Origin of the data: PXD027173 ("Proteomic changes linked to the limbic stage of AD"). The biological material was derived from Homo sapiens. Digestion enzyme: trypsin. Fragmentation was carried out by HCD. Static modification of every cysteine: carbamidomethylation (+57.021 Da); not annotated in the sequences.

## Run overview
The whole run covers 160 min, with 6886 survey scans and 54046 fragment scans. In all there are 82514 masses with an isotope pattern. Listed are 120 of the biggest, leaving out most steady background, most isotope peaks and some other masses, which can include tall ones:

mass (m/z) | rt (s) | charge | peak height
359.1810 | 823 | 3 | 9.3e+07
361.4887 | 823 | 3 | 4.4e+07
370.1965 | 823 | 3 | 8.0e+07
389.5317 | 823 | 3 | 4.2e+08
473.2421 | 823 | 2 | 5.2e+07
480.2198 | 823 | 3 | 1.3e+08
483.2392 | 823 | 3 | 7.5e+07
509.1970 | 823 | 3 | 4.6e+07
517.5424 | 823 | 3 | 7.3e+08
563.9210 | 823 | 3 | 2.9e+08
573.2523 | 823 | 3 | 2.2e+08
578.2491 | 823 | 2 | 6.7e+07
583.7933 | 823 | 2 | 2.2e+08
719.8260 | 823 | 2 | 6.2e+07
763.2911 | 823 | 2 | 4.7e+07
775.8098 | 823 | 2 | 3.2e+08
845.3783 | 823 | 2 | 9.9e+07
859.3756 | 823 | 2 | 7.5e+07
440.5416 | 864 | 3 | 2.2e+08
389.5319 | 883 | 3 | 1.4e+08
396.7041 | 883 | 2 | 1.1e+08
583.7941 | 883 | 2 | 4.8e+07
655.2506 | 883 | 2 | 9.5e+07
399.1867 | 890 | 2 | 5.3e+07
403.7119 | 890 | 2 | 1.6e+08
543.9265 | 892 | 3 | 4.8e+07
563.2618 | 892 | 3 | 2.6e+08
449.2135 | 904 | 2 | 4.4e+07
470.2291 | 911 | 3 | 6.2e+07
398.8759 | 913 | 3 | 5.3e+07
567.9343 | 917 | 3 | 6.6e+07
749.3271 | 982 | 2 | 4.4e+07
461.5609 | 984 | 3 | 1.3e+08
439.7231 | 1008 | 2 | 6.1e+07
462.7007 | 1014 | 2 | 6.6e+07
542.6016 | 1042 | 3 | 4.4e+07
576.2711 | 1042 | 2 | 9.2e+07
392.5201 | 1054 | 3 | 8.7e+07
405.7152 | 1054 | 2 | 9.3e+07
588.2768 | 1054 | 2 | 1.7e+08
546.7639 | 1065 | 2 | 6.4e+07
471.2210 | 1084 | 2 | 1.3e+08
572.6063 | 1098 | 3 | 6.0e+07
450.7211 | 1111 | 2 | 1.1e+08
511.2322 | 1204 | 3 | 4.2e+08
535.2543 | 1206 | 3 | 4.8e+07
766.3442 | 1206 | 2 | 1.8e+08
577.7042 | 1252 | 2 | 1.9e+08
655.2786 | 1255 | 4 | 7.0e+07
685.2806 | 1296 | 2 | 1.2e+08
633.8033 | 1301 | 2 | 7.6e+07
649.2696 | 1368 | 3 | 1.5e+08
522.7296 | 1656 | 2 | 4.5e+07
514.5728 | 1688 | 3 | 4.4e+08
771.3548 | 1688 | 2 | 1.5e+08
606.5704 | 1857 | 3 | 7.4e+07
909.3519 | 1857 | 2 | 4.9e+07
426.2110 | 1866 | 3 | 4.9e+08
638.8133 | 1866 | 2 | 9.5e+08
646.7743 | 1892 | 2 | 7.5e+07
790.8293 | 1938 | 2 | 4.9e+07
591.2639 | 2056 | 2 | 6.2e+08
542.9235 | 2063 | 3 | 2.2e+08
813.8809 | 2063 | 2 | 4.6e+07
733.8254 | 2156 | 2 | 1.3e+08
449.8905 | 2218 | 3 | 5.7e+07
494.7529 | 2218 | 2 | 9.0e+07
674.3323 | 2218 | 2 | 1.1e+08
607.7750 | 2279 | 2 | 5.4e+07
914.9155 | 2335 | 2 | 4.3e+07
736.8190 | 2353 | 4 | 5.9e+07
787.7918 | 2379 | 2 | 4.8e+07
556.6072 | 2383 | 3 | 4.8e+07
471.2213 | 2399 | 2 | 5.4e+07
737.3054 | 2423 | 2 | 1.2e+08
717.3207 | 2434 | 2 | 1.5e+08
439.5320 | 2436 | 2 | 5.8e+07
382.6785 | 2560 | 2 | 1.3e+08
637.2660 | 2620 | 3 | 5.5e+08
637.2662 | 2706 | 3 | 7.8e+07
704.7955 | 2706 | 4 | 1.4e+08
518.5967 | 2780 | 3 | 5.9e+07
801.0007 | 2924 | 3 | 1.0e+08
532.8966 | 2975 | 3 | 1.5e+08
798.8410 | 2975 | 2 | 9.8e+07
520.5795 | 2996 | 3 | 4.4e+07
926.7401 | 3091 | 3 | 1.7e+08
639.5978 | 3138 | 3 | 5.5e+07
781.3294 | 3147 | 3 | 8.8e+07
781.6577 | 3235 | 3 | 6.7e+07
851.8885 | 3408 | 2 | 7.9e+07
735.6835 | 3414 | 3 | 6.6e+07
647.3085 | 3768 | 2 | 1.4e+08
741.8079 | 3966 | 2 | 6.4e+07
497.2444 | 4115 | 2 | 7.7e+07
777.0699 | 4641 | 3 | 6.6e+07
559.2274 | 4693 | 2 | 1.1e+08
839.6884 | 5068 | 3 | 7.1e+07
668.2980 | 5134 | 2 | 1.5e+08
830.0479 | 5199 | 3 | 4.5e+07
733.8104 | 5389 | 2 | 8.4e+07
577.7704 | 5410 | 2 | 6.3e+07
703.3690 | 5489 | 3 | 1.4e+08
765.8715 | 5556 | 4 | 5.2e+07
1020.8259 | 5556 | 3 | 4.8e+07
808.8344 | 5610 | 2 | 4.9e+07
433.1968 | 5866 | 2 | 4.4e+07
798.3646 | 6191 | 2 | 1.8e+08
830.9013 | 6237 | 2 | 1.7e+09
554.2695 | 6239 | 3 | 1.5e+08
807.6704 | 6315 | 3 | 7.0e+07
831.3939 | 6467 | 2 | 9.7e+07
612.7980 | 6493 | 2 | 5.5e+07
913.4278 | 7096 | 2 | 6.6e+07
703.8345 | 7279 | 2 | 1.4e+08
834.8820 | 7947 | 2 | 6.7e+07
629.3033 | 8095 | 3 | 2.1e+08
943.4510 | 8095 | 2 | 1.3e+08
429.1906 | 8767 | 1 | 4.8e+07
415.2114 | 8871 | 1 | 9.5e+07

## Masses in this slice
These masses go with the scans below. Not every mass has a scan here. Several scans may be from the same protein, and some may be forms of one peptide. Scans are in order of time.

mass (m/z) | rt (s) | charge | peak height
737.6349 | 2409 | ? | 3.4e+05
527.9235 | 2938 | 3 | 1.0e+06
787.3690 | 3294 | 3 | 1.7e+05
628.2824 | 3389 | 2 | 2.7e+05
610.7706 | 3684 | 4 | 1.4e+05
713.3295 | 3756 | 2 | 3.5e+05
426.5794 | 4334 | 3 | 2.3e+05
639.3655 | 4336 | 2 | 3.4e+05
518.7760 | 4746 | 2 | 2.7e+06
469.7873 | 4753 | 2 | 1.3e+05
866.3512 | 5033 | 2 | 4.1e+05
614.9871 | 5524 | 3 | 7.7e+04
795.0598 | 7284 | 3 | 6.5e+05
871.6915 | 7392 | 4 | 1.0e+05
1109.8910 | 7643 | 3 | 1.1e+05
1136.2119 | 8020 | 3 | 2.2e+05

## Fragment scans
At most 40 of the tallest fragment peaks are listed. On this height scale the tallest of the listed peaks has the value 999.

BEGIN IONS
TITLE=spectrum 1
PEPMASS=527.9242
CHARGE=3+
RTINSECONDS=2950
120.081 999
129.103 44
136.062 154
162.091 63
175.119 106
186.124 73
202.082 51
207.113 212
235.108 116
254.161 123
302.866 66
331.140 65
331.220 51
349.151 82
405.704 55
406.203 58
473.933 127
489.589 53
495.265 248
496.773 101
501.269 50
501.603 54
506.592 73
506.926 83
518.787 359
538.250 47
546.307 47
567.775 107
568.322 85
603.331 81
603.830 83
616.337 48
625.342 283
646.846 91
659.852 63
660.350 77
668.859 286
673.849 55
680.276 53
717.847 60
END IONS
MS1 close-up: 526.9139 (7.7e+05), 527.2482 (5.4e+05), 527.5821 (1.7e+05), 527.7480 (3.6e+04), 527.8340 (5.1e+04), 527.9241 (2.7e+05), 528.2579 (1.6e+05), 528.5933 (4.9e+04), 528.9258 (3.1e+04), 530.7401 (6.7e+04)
Peak labels: y1 (175.119), y2 (331.220), y9^2 (567.775), y12^2 (717.847), b2 (235.108), b3 (349.151), y9-H3PO4^2 (518.787), y10-H3PO4^2 (568.322), y11-H3PO4^2 (625.342), y12-H3PO4^2 (668.859), b3-H2O (331.140), a2 (207.113), precursor-H3PO4^3 (495.265), int. SN (202.082), imm(F) (120.081)
Interpretation: FSNVGLVHTS(ph)ERR (confidence 65%) or FSNVGLVHT(ph)SERR (confidence 35%)
The doubt is over which residue is modified.
Source protein: SRC kinase signaling inhibitor 1 (SRCIN1, Q9C0H9)

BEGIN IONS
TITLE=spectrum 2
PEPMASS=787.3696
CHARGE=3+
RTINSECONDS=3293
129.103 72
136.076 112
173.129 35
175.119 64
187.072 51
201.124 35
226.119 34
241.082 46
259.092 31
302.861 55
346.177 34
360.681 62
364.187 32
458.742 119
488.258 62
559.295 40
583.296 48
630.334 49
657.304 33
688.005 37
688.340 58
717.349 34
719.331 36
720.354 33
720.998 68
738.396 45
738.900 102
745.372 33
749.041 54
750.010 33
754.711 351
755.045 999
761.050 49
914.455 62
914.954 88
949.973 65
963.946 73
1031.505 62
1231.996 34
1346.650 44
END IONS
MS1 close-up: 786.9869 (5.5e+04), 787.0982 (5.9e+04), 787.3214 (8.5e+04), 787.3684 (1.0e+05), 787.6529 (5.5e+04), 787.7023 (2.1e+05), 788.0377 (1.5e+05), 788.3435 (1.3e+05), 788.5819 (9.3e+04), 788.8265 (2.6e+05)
Peak labels: y1 (175.119), y5 (583.296), y6 (720.354), y6^2 (360.681), y8^2 (458.742), b2 (201.124), b3 (364.187), y18-H3PO4^2 (914.455), y19-H3PO4^2 (949.973), y20-H3PO4^2 (1031.505), b3-H2O (346.177), b7-NH3 (688.340), b14-H3PO4 (1346.650), a2 (173.129), precursor-H3PO4^3 (754.711), imm(Y) (136.076), y18-H3PO4^2+i (914.954)
Interpretation: LSYAGGRPPSYAGS(ph)PVHHAAER (confidence 75%) or LSYAGGRPPS(ph)YAGSPVHHAAER (confidence 15%)
The doubt is over which residue is modified.
Source protein: SRC kinase signaling inhibitor 1 (SRCIN1, Q9C0H9)

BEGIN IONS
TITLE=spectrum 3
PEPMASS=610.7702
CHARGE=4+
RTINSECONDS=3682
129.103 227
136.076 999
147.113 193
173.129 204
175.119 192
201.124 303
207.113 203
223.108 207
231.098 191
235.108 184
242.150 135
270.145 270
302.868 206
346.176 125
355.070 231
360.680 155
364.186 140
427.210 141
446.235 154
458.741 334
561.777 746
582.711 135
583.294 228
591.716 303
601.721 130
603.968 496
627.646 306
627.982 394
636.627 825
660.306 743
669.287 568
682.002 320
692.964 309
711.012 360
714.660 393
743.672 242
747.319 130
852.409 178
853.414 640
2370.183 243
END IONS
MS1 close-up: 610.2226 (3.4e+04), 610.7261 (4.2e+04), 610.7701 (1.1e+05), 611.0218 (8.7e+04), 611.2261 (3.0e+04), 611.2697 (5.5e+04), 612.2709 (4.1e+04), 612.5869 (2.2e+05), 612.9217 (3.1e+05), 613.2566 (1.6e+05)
Peak labels: y1 (175.119), y4 (446.235), y5 (583.294), y6^2 (360.680), y8^2 (458.741), y18^3 (669.287), y19^3 (692.964), y20^3 (747.319), b2 (201.124), b3 (364.186), b3-H2O (346.176), a2 (173.129), imm(Y) (136.076)
Interpretation: LSYAGGRPPS(ph)YAGS(ph)PVHHAAER (confidence 45%) or LSYAGGRPPSY(ph)AGS(ph)PVHHAAER (confidence 35%) or LSYAGGRPPS(ph)Y(ph)AGSPVHHAAER (confidence 10%)
The doubt is over which residue is modified.
Source protein: SRC kinase signaling inhibitor 1 (SRCIN1, Q9C0H9)

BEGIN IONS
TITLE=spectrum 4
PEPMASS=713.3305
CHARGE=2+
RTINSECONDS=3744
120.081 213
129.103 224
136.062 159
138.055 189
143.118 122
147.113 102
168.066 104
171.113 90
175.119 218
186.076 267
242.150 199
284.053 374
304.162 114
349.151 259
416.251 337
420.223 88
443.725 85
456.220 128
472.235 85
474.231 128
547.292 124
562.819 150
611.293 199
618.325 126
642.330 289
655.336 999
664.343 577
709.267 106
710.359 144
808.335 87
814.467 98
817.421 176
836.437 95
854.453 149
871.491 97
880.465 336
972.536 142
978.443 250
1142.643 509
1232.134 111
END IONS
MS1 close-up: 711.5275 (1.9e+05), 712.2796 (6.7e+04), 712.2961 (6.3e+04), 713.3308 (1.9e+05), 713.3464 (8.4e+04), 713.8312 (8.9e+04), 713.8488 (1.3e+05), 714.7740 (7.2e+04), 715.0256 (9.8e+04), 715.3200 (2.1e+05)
Peak labels: y1 (175.119), y2 (304.162), y5 (709.267), y6 (808.335), y8 (978.443), b3 (349.151), b6 (618.325), b8 (854.453), y4-H3PO4 (474.231), y5-H3PO4 (611.293), y6-H3PO4 (710.359), y8-H3PO4 (880.465), y10-H3PO4^2 (547.292), b8-H2O (836.437), precursor-H3PO4^2 (664.343), imm(F) (120.081)
Interpretation: FSNVGLVHTS(ph)ER (confidence 80%) or FSNVGLVHT(ph)SER (confidence 20%)
The doubt is over which residue is modified.
Source protein: SRC kinase signaling inhibitor 1 (SRCIN1, Q9C0H9)

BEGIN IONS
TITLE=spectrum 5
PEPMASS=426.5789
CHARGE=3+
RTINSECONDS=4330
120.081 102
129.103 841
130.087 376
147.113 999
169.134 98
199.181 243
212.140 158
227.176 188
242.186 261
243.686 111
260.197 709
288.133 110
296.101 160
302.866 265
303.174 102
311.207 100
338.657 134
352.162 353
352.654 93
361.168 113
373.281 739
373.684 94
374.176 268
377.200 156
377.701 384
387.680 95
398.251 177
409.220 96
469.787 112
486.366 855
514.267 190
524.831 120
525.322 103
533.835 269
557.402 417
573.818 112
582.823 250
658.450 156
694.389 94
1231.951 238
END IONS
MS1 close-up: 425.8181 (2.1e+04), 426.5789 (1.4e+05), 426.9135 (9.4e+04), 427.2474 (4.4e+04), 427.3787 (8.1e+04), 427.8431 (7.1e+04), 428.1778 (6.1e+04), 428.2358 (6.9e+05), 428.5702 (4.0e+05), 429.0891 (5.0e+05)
Peak labels: y1 (147.113), y2 (260.197), y3 (373.281), y4 (486.366), y4^2 (243.686), y5 (557.402), y6 (658.450), y10^2 (582.823), b2 (242.186), b6^2 (361.168), y1-H2O (129.103), y1-NH3 (130.087), y9-H3PO4^2 (469.787), y10-H3PO4^2 (533.835), y10-H2O^2 (573.818), b3-H3PO4 (311.207), b6-H2O^2 (352.162), b6-NH3^2 (352.654), b7-H3PO4 (694.389), b7-H2O^2 (387.680), int. IL-CO (199.181), int. IL (227.176), int. KS(ph) (296.101)
Interpretation: LKS(ph)PNTAILIK (confidence 99%)
Source protein: SRC kinase signaling inhibitor 1 (SRCIN1, Q9C0H9)

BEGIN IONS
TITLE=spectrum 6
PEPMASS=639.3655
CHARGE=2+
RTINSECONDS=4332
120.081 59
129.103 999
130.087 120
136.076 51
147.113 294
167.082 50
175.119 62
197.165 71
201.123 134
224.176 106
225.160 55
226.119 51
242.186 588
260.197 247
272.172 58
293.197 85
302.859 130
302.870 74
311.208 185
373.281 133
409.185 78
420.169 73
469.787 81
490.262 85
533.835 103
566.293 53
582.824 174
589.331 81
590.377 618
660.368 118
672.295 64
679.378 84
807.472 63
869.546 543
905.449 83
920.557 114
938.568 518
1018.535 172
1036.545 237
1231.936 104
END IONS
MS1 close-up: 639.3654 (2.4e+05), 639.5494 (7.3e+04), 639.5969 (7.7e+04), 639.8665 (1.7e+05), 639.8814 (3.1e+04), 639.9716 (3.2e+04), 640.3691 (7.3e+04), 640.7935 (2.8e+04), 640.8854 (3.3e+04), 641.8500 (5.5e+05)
Same neutral mass as scan 5, in a different charge state and at about the same time. Recurring here: scan 5's b2, y1, y2, y3 and y10^2.
Peak labels: y1 (147.113), y2 (260.197), y3 (373.281), y8 (869.546), y9 (1036.545), y10^2 (582.824), b2 (242.186), b3 (409.185), b8 (905.449), b9 (1018.535), y1-H2O (129.103), y1-NH3 (130.087), y9-H3PO4 (938.568), y9-H3PO4^2 (469.787), y10-H3PO4^2 (533.835), b2-H2O (224.176), b2-NH3 (225.160), b3-H3PO4 (311.208), b8-H3PO4 (807.472), b9-H3PO4 (920.557), precursor-H3PO4^2 (590.377)
Interpretation: LKS(ph)PNTAILIK (confidence 99%)
Source protein: SRC kinase signaling inhibitor 1 (SRCIN1, Q9C0H9)

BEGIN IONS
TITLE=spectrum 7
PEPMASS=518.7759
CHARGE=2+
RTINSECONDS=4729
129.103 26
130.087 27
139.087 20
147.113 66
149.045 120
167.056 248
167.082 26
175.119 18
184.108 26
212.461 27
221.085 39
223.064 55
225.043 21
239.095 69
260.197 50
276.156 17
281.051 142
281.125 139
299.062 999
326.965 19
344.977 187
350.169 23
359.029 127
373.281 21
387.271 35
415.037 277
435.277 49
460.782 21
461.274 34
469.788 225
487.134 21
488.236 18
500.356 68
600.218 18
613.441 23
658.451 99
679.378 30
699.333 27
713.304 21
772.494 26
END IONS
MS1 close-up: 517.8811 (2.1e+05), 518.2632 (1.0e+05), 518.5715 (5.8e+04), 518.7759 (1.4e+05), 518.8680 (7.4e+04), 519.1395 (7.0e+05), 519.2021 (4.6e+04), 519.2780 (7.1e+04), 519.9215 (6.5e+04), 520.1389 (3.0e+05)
Against scan 5, this peptide measures about 241.18 Da lighter. Shared peaks include that scan's y1, y2, y3 and y6.
Peak labels: y1 (147.113), y2 (260.197), y3 (373.281), y6 (658.451), y7 (772.494), y8^2 (435.277), y1-H2O (129.103), y1-NH3 (130.087), b2-H3PO4 (167.082), b3-H3PO4 (281.125), b7-H3PO4 (679.378), precursor-H3PO4^2 (469.788)
Interpretation: S(ph)PNTAILIK (confidence 99%)
Source protein: SRC kinase signaling inhibitor 1 (SRCIN1, Q9C0H9)

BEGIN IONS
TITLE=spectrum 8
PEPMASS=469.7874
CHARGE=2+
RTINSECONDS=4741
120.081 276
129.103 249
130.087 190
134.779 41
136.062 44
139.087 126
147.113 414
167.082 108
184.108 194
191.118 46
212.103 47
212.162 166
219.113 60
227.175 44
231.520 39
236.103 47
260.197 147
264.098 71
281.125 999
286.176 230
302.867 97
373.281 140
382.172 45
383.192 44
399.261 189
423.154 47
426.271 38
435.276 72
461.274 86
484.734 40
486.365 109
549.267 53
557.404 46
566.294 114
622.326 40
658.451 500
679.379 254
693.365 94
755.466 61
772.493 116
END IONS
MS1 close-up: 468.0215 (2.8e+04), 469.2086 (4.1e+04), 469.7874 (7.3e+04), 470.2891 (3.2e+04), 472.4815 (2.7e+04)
Compared with scan 7, the neutral mass is about 97.98 Da lighter. Recurring here: that scan's y1, y2, y3, y6, y7 and y8^2.
Peak labels: y1 (147.113), y2 (260.197), y3 (373.281), y4 (486.365), y5 (557.404), y6 (658.451), y7 (772.493), y8^2 (435.276), b2 (167.082), b3 (281.125), b4 (382.172), b6 (566.294), b7 (679.379), y1-H2O (129.103), y1-NH3 (130.087), y7-NH3 (755.466), y8-H2O^2 (426.271), b3-NH3 (264.098), b6-NH3 (549.267), a2 (139.087), precursor-NH3^2 (461.274), int. PN-CO (184.108), int. PN (212.103), int. IL (227.175), int. TAI (286.176), int. TAIL (399.261)
Interpretation: S(-h2o)PNTAILIK (confidence 90%)
Source protein: SRC kinase signaling inhibitor 1 (SRCIN1, Q9C0H9)

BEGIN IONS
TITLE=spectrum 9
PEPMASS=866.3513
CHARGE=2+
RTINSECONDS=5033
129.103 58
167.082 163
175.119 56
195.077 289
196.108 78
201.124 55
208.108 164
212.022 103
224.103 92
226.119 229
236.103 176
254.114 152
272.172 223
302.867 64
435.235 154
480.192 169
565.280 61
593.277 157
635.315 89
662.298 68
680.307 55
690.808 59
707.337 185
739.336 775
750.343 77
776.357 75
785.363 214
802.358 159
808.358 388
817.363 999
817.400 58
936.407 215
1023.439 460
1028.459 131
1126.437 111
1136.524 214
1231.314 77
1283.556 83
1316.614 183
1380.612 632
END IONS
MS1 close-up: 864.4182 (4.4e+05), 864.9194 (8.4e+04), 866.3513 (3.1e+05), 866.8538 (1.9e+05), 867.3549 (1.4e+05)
Peak labels: y1 (175.119), y2 (272.172), y3 (435.235), y5 (635.315), y6 (750.343), y8 (936.407), y9 (1023.439), y10 (1136.524), y11 (1283.556), y12 (1380.612), y12^2 (690.808), y13^2 (739.336), y12-CH4SO (1316.614), y13-CH4SO^2 (707.337), b3-H3PO4 (254.114), precursor-H3PO4^2 (817.363), int. LS (201.124)
Interpretation: SS(ph)PPM(ox)LSADDAEYPR (confidence 75%) or S(ph)SPPM(ox)LSADDAEYPR (confidence 25%)
The doubt is over which residue is modified.
Source protein: SRC kinase signaling inhibitor 1 (SRCIN1, Q9C0H9)

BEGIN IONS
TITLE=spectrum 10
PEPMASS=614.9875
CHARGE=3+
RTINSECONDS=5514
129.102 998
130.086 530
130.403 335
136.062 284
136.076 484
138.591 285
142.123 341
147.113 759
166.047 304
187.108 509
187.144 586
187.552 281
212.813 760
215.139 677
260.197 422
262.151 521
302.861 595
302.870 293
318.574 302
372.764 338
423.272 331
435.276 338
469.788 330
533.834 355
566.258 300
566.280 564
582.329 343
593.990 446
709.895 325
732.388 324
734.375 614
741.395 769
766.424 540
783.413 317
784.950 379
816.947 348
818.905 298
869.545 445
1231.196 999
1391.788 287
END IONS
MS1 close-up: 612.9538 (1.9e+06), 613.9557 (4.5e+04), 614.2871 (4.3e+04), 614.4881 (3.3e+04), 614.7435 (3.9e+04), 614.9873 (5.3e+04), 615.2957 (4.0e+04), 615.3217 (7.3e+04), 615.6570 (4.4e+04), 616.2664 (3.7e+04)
Against scan 6, the neutral mass is about 565.22 Da heavier. Shared peaks include scan 6's y1, y2 and y8.
Peak labels: y1 (147.113), y2 (260.197), y3^2 (187.144), y8 (869.545), y8^2 (435.276), y13^2 (741.395), b2 (215.139), y1-H2O (129.102), y1-NH3 (130.086), y9-H3PO4^2 (469.788), y10-H3PO4^2 (533.834), y13-H2O^2 (732.388), precursor-H3PO4^3 (582.329)
Interpretation: LTM(ox)GM(ox)LKS(ph)PNTAILIK (confidence 99%)
Source protein: SRC kinase signaling inhibitor 1 (SRCIN1, Q9C0H9)

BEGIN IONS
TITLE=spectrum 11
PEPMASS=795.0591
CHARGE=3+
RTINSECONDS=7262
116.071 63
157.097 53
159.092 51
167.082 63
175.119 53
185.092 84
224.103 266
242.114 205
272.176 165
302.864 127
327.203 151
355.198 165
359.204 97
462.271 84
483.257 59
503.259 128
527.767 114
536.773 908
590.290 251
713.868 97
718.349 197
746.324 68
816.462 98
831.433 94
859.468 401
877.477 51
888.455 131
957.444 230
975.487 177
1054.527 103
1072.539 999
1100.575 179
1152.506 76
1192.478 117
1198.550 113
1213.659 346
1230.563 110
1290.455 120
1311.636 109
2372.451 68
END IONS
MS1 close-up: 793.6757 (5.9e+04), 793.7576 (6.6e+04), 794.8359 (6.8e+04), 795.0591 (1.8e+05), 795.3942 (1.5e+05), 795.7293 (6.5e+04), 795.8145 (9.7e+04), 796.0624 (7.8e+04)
Peak labels: y1 (175.119), y3 (359.204), y5 (503.259), y6 (590.290), y7 (718.349), y8 (831.433), y9 (888.455), y10 (975.487), y11 (1072.539), y11^2 (536.773), y15^2 (713.868), b10 (957.444), b13 (1198.550), b14 (1311.636), y11-H2O (1054.527), y11-H2O^2 (527.767), b10-H3PO4 (859.468), b13-H3PO4 (1100.575), b14-H3PO4 (1213.659), int. PS-CO (157.097), int. PS-H2O (167.082), int. PS (185.092), int. PSG-H2O (224.103), int. PSG (242.114), int. GLPS (355.198), int. PPPGL (462.271), int. PSGLQ (483.257)
Interpretation: LASGS(ph)PPPGLPSGLPSGLQSGSPSR (confidence 75%) or LAS(ph)GSPPPGLPSGLPSGLQSGSPSR (confidence 15%)
The doubt is over which residue is modified.
Source protein: SRC kinase signaling inhibitor 1 (SRCIN1, Q9C0H9)

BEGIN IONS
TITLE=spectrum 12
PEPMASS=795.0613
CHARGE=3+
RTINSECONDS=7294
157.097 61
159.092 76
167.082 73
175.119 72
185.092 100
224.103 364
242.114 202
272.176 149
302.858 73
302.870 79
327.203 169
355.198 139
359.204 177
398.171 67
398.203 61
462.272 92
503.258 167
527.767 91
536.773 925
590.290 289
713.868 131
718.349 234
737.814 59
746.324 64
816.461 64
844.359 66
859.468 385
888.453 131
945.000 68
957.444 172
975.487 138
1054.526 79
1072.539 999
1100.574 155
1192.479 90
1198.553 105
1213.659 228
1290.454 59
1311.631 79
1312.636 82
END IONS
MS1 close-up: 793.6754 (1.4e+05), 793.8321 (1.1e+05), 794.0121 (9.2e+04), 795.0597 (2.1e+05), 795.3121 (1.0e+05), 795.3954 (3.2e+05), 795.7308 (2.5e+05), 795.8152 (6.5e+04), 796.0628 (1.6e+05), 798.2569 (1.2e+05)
Peak labels: y1 (175.119), y3 (359.204), y5 (503.258), y6 (590.290), y7 (718.349), y9 (888.453), y10 (975.487), y11 (1072.539), y11^2 (536.773), y15^2 (713.868), b9 (844.359), b10 (957.444), b13 (1198.553), b14 (1311.631), y11-H2O (1054.526), y11-H2O^2 (527.767), b5-H3PO4 (398.203), b10-H3PO4 (859.468), b13-H3PO4 (1100.574), b14-H3PO4 (1213.659), int. PS-CO (157.097), int. PS-H2O (167.082), int. PS (185.092), int. PSG-H2O (224.103), int. PSG (242.114), int. GLPS (355.198), int. PPPGL (462.272), b14+i (1312.636)
Interpretation: LASGS(ph)PPPGLPSGLPSGLQSGSPSR (confidence 85%) or LAS(ph)GSPPPGLPSGLPSGLQSGSPSR (confidence 15%)
The doubt is over which residue is modified.
Source protein: SRC kinase signaling inhibitor 1 (SRCIN1, Q9C0H9)

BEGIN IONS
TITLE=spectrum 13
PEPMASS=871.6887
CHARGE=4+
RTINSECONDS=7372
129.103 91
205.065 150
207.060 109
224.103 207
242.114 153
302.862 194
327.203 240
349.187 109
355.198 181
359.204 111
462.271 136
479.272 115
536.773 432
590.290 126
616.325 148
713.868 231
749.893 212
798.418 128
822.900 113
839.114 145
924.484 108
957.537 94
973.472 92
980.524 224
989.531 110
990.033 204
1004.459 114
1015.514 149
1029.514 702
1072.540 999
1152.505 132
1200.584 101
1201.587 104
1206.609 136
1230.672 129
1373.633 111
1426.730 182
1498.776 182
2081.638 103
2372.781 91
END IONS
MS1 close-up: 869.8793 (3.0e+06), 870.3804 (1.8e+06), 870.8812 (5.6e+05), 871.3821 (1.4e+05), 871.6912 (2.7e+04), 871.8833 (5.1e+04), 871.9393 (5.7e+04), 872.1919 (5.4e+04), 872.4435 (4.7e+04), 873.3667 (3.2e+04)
Peak labels: y3 (359.204), y6 (590.290), y11 (1072.540), y11^2 (536.773), y15 (1426.730), y15^2 (713.868), b20^2 (1029.514), b24^2 (1206.609), b15-H3PO4 (1498.776), b15-H3PO4^2 (749.893), b16-H3PO4^2 (798.418), b20-H3PO4^2 (980.524), int. GSP-H2O (224.103), int. GSP (242.114), int. PPPG (349.187), int. GLPS (355.198), int. PPPGL (462.271)
Interpretation: RLN(deam)NLS(ph)PAPHLASGSPPPGLPSGLPSGLQSGSPSR (confidence 30%) or RLNN(deam)LS(ph)PAPHLASGSPPPGLPSGLPSGLQSGSPSR (confidence 30%)
Source protein: SRC kinase signaling inhibitor 1 (SRCIN1, Q9C0H9), if the peptide is right

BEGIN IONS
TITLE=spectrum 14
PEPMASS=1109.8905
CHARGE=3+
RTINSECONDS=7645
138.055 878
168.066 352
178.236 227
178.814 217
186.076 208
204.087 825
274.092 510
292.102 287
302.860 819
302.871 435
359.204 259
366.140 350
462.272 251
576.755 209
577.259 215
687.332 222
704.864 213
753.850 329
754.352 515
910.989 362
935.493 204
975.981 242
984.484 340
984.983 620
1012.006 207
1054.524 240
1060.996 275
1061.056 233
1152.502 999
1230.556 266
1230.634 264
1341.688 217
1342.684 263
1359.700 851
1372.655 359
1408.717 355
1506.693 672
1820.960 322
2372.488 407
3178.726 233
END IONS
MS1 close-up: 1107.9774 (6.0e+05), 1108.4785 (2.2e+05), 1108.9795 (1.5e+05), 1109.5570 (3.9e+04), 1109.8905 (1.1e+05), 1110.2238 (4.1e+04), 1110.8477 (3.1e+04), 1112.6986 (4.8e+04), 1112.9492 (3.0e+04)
Peak labels: y3 (359.204), y11 (1152.502), y11^2 (576.755), y15 (1506.693), y15^2 (753.850), y20^2 (984.484), b14 (1359.700), b19 (1820.960), b19^2 (910.989), y11-H3PO4 (1054.524), y15-H3PO4 (1408.717), y15-H3PO4^2 (704.864), y20-H3PO4^2 (935.493), b14-H2O (1341.688), b14-NH3 (1342.684), int. PPPGL (462.272), y11^2+i (577.259), y15^2+i (754.352), y20^2+i (984.983)
Interpretation: LNNLSPAPHLASGSPPPGLPSGLPSGLQS(ph)GSPSR at M+1 (confidence 30%) or LNNLSPAPHLASGSPPPGLPSGLPSGLQSGS(ph)PSR at M+1 (confidence 30%)
The doubt is over which residue is modified.
Source protein: SRC kinase signaling inhibitor 1 (SRCIN1, Q9C0H9), if the peptide is right

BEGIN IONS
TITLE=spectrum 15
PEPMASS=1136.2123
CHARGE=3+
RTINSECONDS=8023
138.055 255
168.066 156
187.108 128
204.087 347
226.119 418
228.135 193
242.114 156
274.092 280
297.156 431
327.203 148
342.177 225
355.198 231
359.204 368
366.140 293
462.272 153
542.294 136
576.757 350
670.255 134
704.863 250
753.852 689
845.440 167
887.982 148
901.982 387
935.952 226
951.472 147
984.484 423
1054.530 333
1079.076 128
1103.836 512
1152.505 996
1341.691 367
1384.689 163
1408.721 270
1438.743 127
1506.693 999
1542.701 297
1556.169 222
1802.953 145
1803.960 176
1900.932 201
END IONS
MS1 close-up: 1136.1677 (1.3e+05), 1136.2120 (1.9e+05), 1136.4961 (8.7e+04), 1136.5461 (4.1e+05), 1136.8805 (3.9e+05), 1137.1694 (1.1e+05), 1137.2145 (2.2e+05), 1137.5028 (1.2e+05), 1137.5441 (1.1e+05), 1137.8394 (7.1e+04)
Peak labels: y3 (359.204), y6 (670.255), y11 (1152.505), y11^2 (576.757), y15 (1506.693), y15^2 (753.852), y19^2 (935.952), y20^2 (984.484), b2 (228.135), b3 (342.177), b5 (542.294), b19 (1900.932), y11-H3PO4 (1054.530), y15-H3PO4 (1408.721), y15-H3PO4^2 (704.863), b14-H3PO4 (1341.691), b15-H3PO4 (1438.743), b18-H3PO4^2 (845.440), b19-H3PO4 (1802.953), b19-H3PO4^2 (901.982), b23-H3PO4^2 (1079.076), int. GSP (242.114), int. GLPS (355.198), int. PPPGL (462.272), b19-H3PO4+i (1803.960)
Interpretation: LNNLSPAPHLAS(ph)GSPPPGLPSGLPSGLQSGS(ph)PSR (confidence 25%) or LNNLS(ph)PAPHLASGSPPPGLPSGLPSGLQSGS(ph)PSR (confidence 25%) or LNNLSPAPHLASGS(ph)PPPGLPSGLPSGLQSGS(ph)PSR (confidence 10%) or LNNLSPAPHLAS(ph)GSPPPGLPSGLPSGLQS(ph)GSPSR (confidence 10%)
The doubt is over which residue is modified.
Source protein: SRC kinase signaling inhibitor 1 (SRCIN1, Q9C0H9), if the peptide is right

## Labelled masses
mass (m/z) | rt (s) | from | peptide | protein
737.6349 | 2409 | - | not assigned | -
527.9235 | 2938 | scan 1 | FSNVGLVHTS(ph)ERR (site uncertain) | SRCIN1
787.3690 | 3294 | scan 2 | LSYAGGRPPSYAGS(ph)PVHHAAER (site uncertain) | SRCIN1
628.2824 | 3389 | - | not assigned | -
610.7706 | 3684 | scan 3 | LSYAGGRPPS(ph)YAGS(ph)PVHHAAER (site uncertain) | SRCIN1
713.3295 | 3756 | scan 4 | FSNVGLVHTS(ph)ER (site uncertain) | SRCIN1
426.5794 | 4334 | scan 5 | LKS(ph)PNTAILIK | SRCIN1
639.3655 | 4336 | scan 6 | LKS(ph)PNTAILIK | SRCIN1
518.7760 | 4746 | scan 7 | S(ph)PNTAILIK | SRCIN1
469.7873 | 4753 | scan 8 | S(-h2o)PNTAILIK | SRCIN1
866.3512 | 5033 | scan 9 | SS(ph)PPM(ox)LSADDAEYPR (site uncertain) | SRCIN1
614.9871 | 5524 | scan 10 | LTM(ox)GM(ox)LKS(ph)PNTAILIK | SRCIN1
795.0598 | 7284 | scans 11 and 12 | LASGS(ph)PPPGLPSGLPSGLQSGSPSR (site uncertain) | SRCIN1
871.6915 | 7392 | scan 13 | RLN(deam)NLS(ph)PAPHLASGSPPPGLPSGLPSGLQSGSPSR (only a guess) | SRCIN1, if the peptide is right
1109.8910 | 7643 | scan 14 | LNNLSPAPHLASGSPPPGLPSGLPSGLQS(ph)GSPSR at M+1 (only a guess) | SRCIN1, if the peptide is right
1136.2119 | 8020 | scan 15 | LNNLSPAPHLAS(ph)GSPPPGLPSGLPSGLQSGS(ph)PSR (only a guess) | SRCIN1, if the peptide is right

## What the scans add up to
- Scans 1, 2, 3, 4, 5, 6, 7, 8, 9, 10, 11 and 12: 8 peptides of SRC kinase signaling inhibitor 1 (SRCIN1, Q9C0H9). These scans cover residues 12-26, 44-56, 218-233, 303-327 and 330-351 of its 1183 residues. Scans 13, 14 and 15 may belong here too.